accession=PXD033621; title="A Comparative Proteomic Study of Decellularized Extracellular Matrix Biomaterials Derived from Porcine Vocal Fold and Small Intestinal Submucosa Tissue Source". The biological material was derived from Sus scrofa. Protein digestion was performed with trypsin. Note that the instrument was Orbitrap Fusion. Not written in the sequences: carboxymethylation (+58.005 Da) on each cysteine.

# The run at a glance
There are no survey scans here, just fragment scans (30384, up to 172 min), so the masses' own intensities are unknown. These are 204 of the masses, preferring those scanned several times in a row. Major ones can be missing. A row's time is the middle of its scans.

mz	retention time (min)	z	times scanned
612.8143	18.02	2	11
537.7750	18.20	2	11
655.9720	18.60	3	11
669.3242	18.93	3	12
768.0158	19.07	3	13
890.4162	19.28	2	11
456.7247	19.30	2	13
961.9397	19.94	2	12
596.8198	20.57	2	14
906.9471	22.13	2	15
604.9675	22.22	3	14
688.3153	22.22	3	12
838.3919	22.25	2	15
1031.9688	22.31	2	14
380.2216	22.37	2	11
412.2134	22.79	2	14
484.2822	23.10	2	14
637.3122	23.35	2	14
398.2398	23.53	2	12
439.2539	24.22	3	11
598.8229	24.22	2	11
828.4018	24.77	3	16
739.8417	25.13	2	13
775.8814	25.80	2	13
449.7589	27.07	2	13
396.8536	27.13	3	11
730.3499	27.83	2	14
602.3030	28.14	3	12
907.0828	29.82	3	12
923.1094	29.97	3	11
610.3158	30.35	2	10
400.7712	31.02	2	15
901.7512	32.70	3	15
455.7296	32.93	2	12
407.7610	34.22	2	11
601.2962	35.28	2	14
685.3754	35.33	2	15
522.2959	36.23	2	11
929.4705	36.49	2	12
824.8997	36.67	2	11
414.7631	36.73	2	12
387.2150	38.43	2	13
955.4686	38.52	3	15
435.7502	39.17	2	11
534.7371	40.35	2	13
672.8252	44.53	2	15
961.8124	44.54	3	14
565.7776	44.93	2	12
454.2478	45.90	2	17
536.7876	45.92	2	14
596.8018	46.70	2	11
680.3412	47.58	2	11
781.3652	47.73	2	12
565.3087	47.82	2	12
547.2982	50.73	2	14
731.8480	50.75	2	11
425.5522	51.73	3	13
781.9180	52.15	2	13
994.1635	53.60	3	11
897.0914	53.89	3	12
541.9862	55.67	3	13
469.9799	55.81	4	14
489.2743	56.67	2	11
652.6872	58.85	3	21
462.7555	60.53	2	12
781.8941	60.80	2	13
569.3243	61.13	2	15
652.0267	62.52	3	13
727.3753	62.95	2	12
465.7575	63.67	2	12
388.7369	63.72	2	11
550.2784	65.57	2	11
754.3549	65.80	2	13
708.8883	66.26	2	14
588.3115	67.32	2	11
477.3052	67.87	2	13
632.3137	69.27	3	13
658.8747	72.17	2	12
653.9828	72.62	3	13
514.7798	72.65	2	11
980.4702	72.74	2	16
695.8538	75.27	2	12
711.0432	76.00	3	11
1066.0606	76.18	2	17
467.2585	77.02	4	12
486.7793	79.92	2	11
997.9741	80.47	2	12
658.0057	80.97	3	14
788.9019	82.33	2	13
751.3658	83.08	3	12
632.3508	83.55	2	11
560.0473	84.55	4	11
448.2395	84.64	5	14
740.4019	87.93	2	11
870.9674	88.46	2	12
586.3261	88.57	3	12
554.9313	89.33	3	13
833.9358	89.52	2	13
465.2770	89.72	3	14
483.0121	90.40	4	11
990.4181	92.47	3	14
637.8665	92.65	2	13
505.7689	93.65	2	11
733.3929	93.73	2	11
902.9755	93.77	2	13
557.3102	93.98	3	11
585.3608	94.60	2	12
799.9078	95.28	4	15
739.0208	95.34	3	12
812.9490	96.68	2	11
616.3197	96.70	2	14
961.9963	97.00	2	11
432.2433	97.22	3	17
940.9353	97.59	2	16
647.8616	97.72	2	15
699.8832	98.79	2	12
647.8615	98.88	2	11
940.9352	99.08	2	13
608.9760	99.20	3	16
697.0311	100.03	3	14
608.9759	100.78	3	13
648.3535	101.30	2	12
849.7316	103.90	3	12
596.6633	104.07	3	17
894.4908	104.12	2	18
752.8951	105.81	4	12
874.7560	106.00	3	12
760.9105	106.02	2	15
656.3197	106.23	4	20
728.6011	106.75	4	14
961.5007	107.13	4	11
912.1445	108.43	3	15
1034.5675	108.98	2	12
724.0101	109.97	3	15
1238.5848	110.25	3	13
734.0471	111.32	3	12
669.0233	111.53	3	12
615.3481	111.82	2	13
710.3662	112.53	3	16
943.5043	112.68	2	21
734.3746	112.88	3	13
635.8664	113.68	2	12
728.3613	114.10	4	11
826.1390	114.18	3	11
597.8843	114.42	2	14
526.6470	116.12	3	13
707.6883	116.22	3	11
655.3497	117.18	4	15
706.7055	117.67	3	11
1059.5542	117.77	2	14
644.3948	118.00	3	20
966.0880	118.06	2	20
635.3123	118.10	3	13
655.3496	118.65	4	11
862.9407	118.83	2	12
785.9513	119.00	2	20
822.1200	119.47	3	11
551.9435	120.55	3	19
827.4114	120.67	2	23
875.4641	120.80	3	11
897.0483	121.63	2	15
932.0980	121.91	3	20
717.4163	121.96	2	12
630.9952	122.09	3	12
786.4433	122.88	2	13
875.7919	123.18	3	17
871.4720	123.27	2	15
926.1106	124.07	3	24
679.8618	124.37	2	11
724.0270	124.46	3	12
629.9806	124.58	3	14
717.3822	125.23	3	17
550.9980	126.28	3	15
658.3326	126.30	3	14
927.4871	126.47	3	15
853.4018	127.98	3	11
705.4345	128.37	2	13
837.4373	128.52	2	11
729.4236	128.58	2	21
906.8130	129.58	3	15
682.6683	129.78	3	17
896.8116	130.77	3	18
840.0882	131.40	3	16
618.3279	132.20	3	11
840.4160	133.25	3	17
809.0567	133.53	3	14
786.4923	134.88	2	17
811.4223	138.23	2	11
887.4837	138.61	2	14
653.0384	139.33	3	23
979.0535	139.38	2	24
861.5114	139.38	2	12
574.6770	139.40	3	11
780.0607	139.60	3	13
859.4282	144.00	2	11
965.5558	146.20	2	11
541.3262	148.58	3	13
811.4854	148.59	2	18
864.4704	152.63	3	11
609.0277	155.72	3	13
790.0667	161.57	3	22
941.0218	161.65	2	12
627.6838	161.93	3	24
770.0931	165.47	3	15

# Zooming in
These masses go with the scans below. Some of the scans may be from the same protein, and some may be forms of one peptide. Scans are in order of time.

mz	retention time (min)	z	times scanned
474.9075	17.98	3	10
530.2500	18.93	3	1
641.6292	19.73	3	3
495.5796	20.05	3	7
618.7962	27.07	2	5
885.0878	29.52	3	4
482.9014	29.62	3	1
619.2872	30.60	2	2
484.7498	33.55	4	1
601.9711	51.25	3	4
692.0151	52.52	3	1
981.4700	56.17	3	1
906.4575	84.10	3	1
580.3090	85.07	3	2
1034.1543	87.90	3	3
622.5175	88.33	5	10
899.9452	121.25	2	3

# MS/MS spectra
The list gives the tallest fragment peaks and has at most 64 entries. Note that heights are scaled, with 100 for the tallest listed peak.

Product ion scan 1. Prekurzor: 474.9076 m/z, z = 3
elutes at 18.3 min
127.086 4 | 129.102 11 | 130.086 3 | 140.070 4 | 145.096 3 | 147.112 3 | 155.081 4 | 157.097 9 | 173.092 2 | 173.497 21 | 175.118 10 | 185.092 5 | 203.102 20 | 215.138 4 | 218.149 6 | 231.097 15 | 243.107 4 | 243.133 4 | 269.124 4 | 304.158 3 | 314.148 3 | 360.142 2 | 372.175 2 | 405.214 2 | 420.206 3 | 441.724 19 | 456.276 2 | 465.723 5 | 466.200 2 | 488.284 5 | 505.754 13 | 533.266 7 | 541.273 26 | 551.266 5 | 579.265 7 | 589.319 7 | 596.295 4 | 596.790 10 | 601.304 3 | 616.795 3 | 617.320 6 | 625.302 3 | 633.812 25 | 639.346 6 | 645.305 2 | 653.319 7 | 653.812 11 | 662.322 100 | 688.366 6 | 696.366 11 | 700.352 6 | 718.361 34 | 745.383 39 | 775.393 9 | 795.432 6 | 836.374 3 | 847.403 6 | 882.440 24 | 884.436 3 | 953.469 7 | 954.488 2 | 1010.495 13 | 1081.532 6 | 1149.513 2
Fragment ions:
ion	m/z
a2	129.102
b2	157.097
y1	175.118
int LE-CO	215.138
int GGQ	243.107
int LE	243.133
y2	304.158
y8(2+)	441.724
y4	488.284
y10(2+)	505.754
b7	541.273
b13-H2O(2+)	551.266
y12-H2O(2+)	596.295
y12-NH3(2+)	596.790
y5	617.320
y13-NH3(2+)	625.302
y13(2+)	633.812
y14-H2O(2+)	653.319
y14-NH3(2+)	653.812
y14(2+)	662.322
y6	688.366
y7	745.383
y8	882.440
y9	953.469
y10	1010.495
y11	1081.532
Best match: VGGQAGAHGAEALER
How sure: 99%
Source protein: Hemoglobin subunit alpha (HBA, P01965) (or a close relative)

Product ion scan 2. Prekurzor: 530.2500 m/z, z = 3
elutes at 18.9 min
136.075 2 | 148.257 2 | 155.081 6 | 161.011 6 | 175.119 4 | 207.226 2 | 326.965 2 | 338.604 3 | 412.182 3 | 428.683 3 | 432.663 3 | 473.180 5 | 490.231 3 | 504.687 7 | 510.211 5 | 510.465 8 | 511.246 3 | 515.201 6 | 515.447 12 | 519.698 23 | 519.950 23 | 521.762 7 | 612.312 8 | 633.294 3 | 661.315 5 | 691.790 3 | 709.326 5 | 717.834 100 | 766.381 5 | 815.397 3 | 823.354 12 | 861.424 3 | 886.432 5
Fragment ions: -
Best match: unidentified

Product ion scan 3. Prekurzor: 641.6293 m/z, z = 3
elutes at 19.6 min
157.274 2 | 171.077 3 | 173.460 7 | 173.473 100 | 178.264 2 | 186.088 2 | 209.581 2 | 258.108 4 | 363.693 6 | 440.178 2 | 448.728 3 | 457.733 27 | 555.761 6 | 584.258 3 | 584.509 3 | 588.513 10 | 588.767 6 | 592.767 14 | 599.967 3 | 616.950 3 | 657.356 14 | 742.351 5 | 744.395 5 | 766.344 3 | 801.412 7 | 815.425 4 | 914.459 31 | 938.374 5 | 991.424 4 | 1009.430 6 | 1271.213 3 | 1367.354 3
Fragment ions:
ion	m/z
int P[+15.9949]GS	258.108
y8-H2O(2+)	363.693
b5	440.178
y10-H2O(2+)	448.728
y10(2+)	457.733
y7	657.356
y17(2+)	742.351
y8	744.395
y9	801.412
y10	914.459
b11	938.374
b12-H2O	991.424
b12	1009.430
Best match: DGPP[+15.9949]GPP[+15.9949]GSSGAP[+15.9949]GSP[+15.9949]GVSGPK
How sure: 30%
Source protein: Collagen type III alpha 1 chain (COL3A1, A0A8D2BLC3), if the peptide is right

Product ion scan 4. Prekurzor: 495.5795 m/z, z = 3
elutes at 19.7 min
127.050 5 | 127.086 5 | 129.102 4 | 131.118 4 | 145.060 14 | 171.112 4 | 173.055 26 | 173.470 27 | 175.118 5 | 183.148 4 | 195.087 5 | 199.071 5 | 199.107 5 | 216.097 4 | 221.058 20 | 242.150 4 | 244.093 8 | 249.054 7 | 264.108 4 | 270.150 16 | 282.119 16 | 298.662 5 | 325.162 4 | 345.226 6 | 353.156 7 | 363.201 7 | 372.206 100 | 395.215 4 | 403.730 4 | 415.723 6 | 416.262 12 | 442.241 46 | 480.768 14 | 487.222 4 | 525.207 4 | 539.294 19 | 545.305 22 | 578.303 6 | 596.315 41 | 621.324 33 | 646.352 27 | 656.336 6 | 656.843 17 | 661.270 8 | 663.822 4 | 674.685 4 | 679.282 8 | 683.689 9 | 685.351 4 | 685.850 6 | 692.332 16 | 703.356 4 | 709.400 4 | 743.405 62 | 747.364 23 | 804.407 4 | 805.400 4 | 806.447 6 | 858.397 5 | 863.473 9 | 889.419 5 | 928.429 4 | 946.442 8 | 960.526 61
Fragment ions:
ion	m/z
a2	145.060
int IG	171.112
b2	173.055
y1	175.118
int GH	195.087
a3	216.097
b3	244.093
int SGH-H2O	264.108
y5(2+)	270.150
int SGH	282.119
y6(2+)	298.662
int ASGH	353.156
y8-NH3(2+)	395.215
y8(2+)	403.730
y4	442.241
y10(2+)	480.768
b6	525.207
y5	539.294
y6	596.315
y13(2+)	621.324
y14(2+)	656.843
b8-H2O	661.270
b8	679.282
y15(2+)	685.351
y15(2+) 13C	685.850
y7	709.400
y8	806.447
y9	863.473
b10	889.419
b11-H2O	928.429
b11	946.442
y10	960.526
Best match: DGASGHPGPIGPP[+15.9949]GPR
How sure: 70%
Source protein: Collagen type III alpha 1 chain (COL3A1, A0A8D2BLC3), if the peptide is right

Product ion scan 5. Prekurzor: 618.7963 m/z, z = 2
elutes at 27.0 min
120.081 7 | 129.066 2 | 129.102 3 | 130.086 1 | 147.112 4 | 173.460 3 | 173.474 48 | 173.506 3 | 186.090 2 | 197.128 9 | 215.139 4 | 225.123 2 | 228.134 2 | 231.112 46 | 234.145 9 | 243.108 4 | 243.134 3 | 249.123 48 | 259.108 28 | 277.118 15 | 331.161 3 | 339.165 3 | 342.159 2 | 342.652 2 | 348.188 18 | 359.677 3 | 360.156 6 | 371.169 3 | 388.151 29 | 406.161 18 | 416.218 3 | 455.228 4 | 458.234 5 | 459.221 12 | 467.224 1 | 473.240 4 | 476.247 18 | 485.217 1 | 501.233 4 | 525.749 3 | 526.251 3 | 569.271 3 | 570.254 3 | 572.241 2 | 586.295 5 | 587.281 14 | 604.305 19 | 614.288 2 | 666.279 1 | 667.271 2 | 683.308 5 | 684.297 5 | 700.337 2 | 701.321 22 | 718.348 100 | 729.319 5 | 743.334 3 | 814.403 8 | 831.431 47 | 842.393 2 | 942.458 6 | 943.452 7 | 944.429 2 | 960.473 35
Fragment ions:
ion	m/z
imm. F	120.081
y1-H2O	129.102
y1-NH3	130.086
y1	147.112
int EI-CO	215.139
int EI-H2O	225.123
int IN	228.134
y2	234.145
int NQ	243.108
int EI	243.134
a2	249.123
b2-H2O	259.108
b2	277.118
y3-NH3	331.161
y3	348.188
y6(2+)	359.677
int NQQ	371.169
b3-H2O	388.151
b3	406.161
y7(2+)	416.218
y4-H2O	458.234
y4-NH3	459.221
y4	476.247
b4-H2O	501.233
y5-H2O	586.295
y5-NH3	587.281
y5	604.305
y6-H2O	700.337
y6-NH3	701.321
y6	718.348
b6-H2O	743.334
y7-NH3	814.403
y7	831.431
y8-H2O	942.458
y8-NH3	943.452
y8	960.473
Best match: EFEINQQNSK
How sure: 99%
Source protein: Myosin-6 (LOC100736765, A0A8D1Y1Z4)

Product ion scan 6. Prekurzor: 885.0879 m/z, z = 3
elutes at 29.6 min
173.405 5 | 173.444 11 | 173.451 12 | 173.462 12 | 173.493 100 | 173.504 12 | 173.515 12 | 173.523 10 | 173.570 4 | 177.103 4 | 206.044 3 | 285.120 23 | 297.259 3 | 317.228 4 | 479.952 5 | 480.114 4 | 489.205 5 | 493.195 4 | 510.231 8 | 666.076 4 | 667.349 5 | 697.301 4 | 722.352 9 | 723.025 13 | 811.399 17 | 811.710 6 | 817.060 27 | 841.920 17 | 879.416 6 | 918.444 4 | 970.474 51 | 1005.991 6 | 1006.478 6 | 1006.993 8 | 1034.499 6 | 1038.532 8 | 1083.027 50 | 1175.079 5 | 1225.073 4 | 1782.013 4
Fragment ions:
ion	m/z
a2	177.103
int P[+15.9949]GN	285.120
b5	489.205
int P[+15.9949]GNPGA	510.231
y7	667.349
b8-NH3	697.301
y9	811.399
y28(3+)	817.060
y19(2+)	841.920
precursor-NH3(3+)	879.416
y22(2+)	970.474
y23(2+)	1005.991
y24(2+)	1034.499
y12	1038.532
y25(2+)	1083.027
y28(2+)	1225.073
Best match: GFP[+15.9949]GNPGAP[+15.9949]GSPGPAGHQGAVGSP[+15.9949]GPAGPR
How sure: 35%
Source protein: Collagen type III alpha 1 chain (COL3A1, A0A8D2BLC3), if the peptide is right

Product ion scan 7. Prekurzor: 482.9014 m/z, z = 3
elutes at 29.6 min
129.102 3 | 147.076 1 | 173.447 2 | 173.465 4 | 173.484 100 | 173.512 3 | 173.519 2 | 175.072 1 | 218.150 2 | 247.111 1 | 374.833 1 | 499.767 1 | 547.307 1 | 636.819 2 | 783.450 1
Fragment ions:
ion	m/z
y1-H2O	129.102
a2	147.076
b2	175.072
y2	218.150
y9(2+)	499.767
y5	547.307
y11(2+)	636.819
Best match: SSCISQHVISEAK
How sure: 90%
Source protein: Latent-transforming growth factor beta-binding protein 4 (A0A480IJJ4)

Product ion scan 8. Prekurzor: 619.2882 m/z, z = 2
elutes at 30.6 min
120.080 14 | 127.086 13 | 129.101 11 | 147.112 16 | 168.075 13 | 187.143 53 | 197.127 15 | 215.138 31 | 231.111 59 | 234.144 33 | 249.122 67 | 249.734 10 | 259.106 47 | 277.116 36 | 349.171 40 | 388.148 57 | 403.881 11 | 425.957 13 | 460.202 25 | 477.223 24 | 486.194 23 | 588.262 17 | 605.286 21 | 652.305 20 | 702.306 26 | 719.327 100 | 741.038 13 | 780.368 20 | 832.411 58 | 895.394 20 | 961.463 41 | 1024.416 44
Relative to scan 5, this peptide measures about 0.98 Da heavier. Shared peaks include scan 5's b2, y1 and y2. Shifted by that mass: scan 5's y3 to 349.171, y4 to 477.223, y5 to 605.286, y6 to 719.327, y7 to 832.411.
Fragment ions:
ion	m/z
imm. F	120.080
y1-H2O	129.101
y1	147.112
y2	234.144
a2	249.122
b2-H2O	259.106
b2	277.116
y3	349.171
b3-H2O	388.148
y4-NH3	460.202
y4	477.223
int NQQN[+0.9840]	486.194
y5-NH3	588.262
y5	605.286
y6-NH3	702.306
y6	719.327
y7	832.411
y8	961.463
Best match: EFEINQQN[+0.9840]SK
How sure: 98%
Source protein: Myosin-6 (LOC100736765, A0A8D1Y1Z4)

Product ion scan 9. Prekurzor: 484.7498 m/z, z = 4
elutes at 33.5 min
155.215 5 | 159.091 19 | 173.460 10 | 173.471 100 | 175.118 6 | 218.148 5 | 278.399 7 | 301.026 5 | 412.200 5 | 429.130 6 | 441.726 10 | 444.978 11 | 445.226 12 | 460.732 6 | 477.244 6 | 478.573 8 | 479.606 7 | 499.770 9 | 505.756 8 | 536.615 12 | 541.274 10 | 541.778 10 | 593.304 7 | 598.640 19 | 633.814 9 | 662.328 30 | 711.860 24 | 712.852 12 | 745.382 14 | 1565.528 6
Compared with scan 1, this peptide measures about 513.27 Da heavier. The peaks in common include scan 1's y1, y7, y8(2+), y10(2+), y13(2+) and y14(2+).
Fragment ions:
ion	m/z
imm. W	159.091
y1	175.118
y8(2+)	441.726
y9(2+)	477.244
y10(2+)	505.756
y17(3+)	536.615
y11(2+)	541.274
y11(2+) 13C	541.778
y18(3+)	598.640
y13(2+)	633.814
y14(2+)	662.328
y15(2+)	711.860
y7	745.382
Best match: AAWGKVGGQAGAHGAEALER
How sure: 99%
Source protein: Hemoglobin subunit alpha (HBA, P01965) (or a close relative)

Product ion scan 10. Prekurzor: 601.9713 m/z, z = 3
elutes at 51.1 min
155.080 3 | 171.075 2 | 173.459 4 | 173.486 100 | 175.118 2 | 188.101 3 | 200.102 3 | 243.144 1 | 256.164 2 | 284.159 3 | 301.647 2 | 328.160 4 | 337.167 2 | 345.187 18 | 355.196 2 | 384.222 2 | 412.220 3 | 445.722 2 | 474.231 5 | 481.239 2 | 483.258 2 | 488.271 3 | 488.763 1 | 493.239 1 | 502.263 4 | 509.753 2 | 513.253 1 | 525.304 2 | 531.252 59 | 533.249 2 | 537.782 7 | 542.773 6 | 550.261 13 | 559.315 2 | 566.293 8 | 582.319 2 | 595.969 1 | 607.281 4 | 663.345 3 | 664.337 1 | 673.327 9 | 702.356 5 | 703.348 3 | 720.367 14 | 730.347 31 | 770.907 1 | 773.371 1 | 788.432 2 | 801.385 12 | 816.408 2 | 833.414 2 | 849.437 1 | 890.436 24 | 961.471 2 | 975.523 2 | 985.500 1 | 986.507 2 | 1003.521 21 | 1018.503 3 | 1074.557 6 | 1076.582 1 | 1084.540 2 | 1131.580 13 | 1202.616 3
Fragment ions:
ion	m/z
b2	155.080
int P[+15.9949]G	171.075
y1	175.118
int AGA	200.102
int GLP[+15.9949]	284.159
y6(2+)	301.647
y3-NH3	328.160
y7(2+)	337.167
y3	345.187
int P[+15.9949]GLA	355.196
int QGLP[+15.9949]	412.220
y4	474.231
int P[+15.9949]GLAGA	483.258
int PP[+15.9949]GPQ	493.239
y5	531.252
y12(2+)	542.773
b6	550.261
int P[+15.9949]GPQGL	566.293
precursor-H2O(3+)	595.969
b7	607.281
y7	673.327
b8-H2O	702.356
b8	720.367
y8	730.347
y9	801.385
y18-H2O(2+)	816.408
b9	833.414
b10	890.436
a11	975.523
b11-H2O	985.500
b11-H2O 13C	986.507
b11	1003.521
b12	1074.557
y12	1084.540
b13	1131.580
b14	1202.616
Best match: GPP[+15.9949]GPQGLP[+15.9949]GLAGAAGEP[+15.9949]GR
How sure: 65%
Source protein: Collagen type III alpha 1 chain (COL3A1, A0A8D2BLC3), if the peptide is right

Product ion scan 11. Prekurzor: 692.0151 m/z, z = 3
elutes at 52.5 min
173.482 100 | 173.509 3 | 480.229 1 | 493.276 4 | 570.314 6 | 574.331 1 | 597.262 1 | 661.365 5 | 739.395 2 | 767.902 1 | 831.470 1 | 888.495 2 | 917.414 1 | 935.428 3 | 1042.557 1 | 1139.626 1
Fragment ions:
ion	m/z
y11(2+)	493.276
y13(2+)	570.314
y6	574.331
b7	597.262
y7	661.365
y17(2+)	739.395
y18(2+)	767.902
y9	831.470
y10	888.495
b11-H2O	917.414
b11	935.428
y12	1042.557
y13	1139.626
Best match: GSP[+15.9949]GPQGPP[+15.9949]GAPGPGGISGITGAR
How sure: 35%
Source protein: Collagen type III alpha 1 chain (COL3A1, A0A8D2BLC3), if the peptide is right

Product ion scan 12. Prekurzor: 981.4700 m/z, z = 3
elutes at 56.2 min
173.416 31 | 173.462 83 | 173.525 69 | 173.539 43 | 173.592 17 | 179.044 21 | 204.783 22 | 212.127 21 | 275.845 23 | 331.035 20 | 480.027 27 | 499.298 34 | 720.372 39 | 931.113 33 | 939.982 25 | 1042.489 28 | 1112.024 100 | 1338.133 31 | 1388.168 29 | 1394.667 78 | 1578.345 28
Fragment ions:
ion	m/z
y5	499.298
b8	720.372
y11	1042.489
y24(2+)	1112.024
y29(2+)	1338.133
y30(2+)	1394.667
Best match: GPP[+15.9949]GPQGLP[+15.9949]GLAGAAGEP[+15.9949]GRDGNP[+15.9949]GSDGLPGR
How sure: 35%
Source protein: Collagen type III alpha 1 chain (COL3A1, A0A8D2BLC3), if the peptide is right

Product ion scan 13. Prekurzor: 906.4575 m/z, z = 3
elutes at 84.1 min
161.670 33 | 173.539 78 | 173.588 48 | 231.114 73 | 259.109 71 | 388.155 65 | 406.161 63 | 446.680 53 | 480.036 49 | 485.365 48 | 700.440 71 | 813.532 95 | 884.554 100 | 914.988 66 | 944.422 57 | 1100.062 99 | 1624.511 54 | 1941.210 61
Fragment ions:
ion	m/z
b2-H2O	259.109
b3-H2O	388.155
b3	406.161
y6	700.440
y7	813.532
y8	884.554
y16(2+)	914.988
b16-NH3(2+)	944.422
y19(2+)	1100.062
Best match: EFEINQQN[+0.9840]SKIEDEQALALQLQK
How sure: 70%
Alternative assignments: EFEINQQNSKIEDEQ[+0.9840]ALALQLQK, 15%; EFEIN[+0.9840]QQNSKIEDEQALALQLQK, 5%
Source protein: Myosin-6 (LOC100736765, A0A8D1Y1Z4)

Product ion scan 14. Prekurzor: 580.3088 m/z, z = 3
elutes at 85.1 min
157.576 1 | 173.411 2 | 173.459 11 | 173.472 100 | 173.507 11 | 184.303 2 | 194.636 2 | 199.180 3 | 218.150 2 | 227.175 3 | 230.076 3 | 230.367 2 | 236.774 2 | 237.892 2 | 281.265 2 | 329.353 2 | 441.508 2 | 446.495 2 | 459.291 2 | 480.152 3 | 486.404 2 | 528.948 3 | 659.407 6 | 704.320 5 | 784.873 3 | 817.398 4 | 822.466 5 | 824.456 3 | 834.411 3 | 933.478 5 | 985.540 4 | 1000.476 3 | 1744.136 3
Fragment ions:
ion	m/z
y2	218.150
y5	459.291
y7	659.407
y8	822.466
y9	985.540
Best match: GQNVQQVYYSIGALAK
How sure: 90%
Source protein: Myosin-6 (LOC100736765, A0A8D1Y1Z4)

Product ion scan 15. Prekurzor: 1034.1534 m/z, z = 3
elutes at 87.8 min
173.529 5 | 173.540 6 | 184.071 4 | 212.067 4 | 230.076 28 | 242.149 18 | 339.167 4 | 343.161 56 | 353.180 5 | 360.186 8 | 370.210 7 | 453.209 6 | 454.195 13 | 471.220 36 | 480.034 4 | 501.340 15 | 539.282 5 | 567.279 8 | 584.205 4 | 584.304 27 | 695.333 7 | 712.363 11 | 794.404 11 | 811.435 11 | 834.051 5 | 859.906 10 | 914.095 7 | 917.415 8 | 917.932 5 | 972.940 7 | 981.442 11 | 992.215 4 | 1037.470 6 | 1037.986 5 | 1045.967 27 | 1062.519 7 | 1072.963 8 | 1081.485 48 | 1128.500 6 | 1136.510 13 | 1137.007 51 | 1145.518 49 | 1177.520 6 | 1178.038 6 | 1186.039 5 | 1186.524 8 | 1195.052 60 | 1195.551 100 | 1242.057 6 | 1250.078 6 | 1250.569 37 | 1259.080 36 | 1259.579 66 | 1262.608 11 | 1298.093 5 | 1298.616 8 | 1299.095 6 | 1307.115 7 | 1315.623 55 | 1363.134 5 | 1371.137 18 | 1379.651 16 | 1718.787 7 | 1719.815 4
Fragment ions:
ion	m/z
b2-H2O	212.067
b2	230.076
int LQ	242.149
b3	343.161
int QLQ	370.210
b4-H2O	453.209
b4-NH3	454.195
b4	471.220
y4	501.340
b5-NH3	567.279
b5	584.304
b6-NH3	695.333
b6	712.363
b7-NH3	794.404
b7	811.435
y14(2+)	859.906
y15(2+)	917.415
y16-NH3(2+)	972.940
y16(2+)	981.442
y17(2+)	1045.967
y8	1062.519
y18(2+)	1081.485
y19-H2O(2+)	1136.510
y19-NH3(2+)	1137.007
y19(2+)	1145.518
y20-H2O(2+)	1186.039
y20(2+)	1195.052
y20(2+) 13C	1195.551
y21-H2O(2+)	1250.078
y21-NH3(2+)	1250.569
y21(2+)	1259.080
y21(2+) 13C	1259.579
y10	1262.608
y22-NH3(2+)	1307.115
y22(2+)	1315.623
y23-NH3(2+)	1371.137
y23(2+)	1379.651
y14	1718.787
Best match: NDLQLQVQAEQDNLNDAEERCDQLIK
How sure: 99%
Source protein: Myosin-6 (LOC100736765, A0A8D1Y1Z4)

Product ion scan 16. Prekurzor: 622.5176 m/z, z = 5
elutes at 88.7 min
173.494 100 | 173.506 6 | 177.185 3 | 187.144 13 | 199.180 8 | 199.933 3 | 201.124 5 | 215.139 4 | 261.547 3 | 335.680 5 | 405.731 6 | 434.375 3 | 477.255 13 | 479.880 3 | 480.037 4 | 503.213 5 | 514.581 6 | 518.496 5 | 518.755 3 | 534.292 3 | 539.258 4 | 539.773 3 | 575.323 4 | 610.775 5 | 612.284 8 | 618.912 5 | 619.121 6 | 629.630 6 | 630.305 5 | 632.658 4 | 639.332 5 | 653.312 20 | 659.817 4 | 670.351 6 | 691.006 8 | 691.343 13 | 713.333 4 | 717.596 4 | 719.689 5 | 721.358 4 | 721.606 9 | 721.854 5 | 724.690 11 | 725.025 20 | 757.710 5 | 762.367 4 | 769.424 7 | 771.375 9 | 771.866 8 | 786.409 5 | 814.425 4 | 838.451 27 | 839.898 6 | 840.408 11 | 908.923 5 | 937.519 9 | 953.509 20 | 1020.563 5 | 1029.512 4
Fragment ions:
ion	m/z
a2	199.180
y6(2+)	335.680
y9(2+)	477.255
y14(3+)	514.581
b5	612.284
precursor-H2O(5+)	618.912
y17(3+)	629.630
y18(3+)	653.312
y6	670.351
y19(3+)	691.006
y19(3+) 13C	691.343
y20(3+)	724.690
y20(3+) 13C	725.025
y21(3+)	757.710
y14-H2O(2+)	762.367
y7	769.424
y14(2+)	771.375
b7	838.451
y15(2+)	839.898
b8	937.519
y9	953.509
b9-H2O	1020.563
Best match: LLSHCLLVTLAAHHPDDFNPSVHASLDK
How sure: 90%
Source protein: Hemoglobin subunit alpha (HBA, P01965) (or a close relative)

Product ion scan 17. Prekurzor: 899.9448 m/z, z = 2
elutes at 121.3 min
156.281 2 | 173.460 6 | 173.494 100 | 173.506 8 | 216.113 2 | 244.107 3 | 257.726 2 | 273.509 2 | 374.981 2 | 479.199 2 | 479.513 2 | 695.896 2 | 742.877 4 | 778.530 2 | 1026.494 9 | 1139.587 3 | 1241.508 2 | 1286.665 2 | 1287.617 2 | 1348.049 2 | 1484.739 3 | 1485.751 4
Fragment ions:
ion	m/z
a2	216.113
b2	244.107
y13(2+)	742.877
y9	1026.494
y10	1139.587
y11	1286.665
y13	1484.739
y13 13C	1485.751
Best match: GWAPTFIGYSLQGLCK
How sure: 90%
Source protein: Solute carrier family 25 member 3 (SLC25A3, A0A287BGP7)

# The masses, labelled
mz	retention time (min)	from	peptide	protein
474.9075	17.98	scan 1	VGGQAGAHGAEALER	HBA (or a close relative)
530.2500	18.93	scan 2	unknown	-
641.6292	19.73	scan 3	DGPP[+15.9949]GPP[+15.9949]GSSGAP[+15.9949]GSP[+15.9949]GVSGPK (only a guess)	COL3A1, if the peptide is right
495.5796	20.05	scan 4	DGASGHPGPIGPP[+15.9949]GPR (uncertain)	COL3A1, if the peptide is right
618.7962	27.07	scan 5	EFEINQQNSK	Myosin-6 (A0A8D1Y1Z4)
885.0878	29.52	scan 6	GFP[+15.9949]GNPGAP[+15.9949]GSPGPAGHQGAVGSP[+15.9949]GPAGPR (only a guess)	COL3A1, if the peptide is right
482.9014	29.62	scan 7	SSCISQHVISEAK	Latent-transforming growth factor beta-binding protein 4 (A0A480IJJ4)
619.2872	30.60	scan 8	EFEINQQN[+0.9840]SK	Myosin-6 (A0A8D1Y1Z4)
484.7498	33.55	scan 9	AAWGKVGGQAGAHGAEALER	HBA (or a close relative)
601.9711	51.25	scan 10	GPP[+15.9949]GPQGLP[+15.9949]GLAGAAGEP[+15.9949]GR (uncertain)	COL3A1, if the peptide is right
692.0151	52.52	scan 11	GSP[+15.9949]GPQGPP[+15.9949]GAPGPGGISGITGAR (only a guess)	COL3A1, if the peptide is right
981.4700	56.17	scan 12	GPP[+15.9949]GPQGLP[+15.9949]GLAGAAGEP[+15.9949]GRDGNP[+15.9949]GSDGLPGR (only a guess)	COL3A1, if the peptide is right
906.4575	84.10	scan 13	EFEINQQN[+0.9840]SKIEDEQALALQLQK (uncertain)	Myosin-6 (A0A8D1Y1Z4)
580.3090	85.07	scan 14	GQNVQQVYYSIGALAK	Myosin-6 (A0A8D1Y1Z4)
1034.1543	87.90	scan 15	NDLQLQVQAEQDNLNDAEERCDQLIK	Myosin-6 (A0A8D1Y1Z4)
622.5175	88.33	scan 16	LLSHCLLVTLAAHHPDDFNPSVHASLDK	HBA (or a close relative)
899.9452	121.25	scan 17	GWAPTFIGYSLQGLCK	SLC25A3

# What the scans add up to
- Scans 1, 9 and 16: 3 peptides of Hemoglobin subunit alpha (HBA, P01965). These scans cover residues 12-31 and 100-127 of its 141 residues.
- Scans 5, 8, 13, 14 and 15: 4 peptides of Myosin-6 (LOC100736765, A0A8D1Y1Z4). These scans cover residues 415-430, 887-912 and 1086-1108 of its 1998 residues.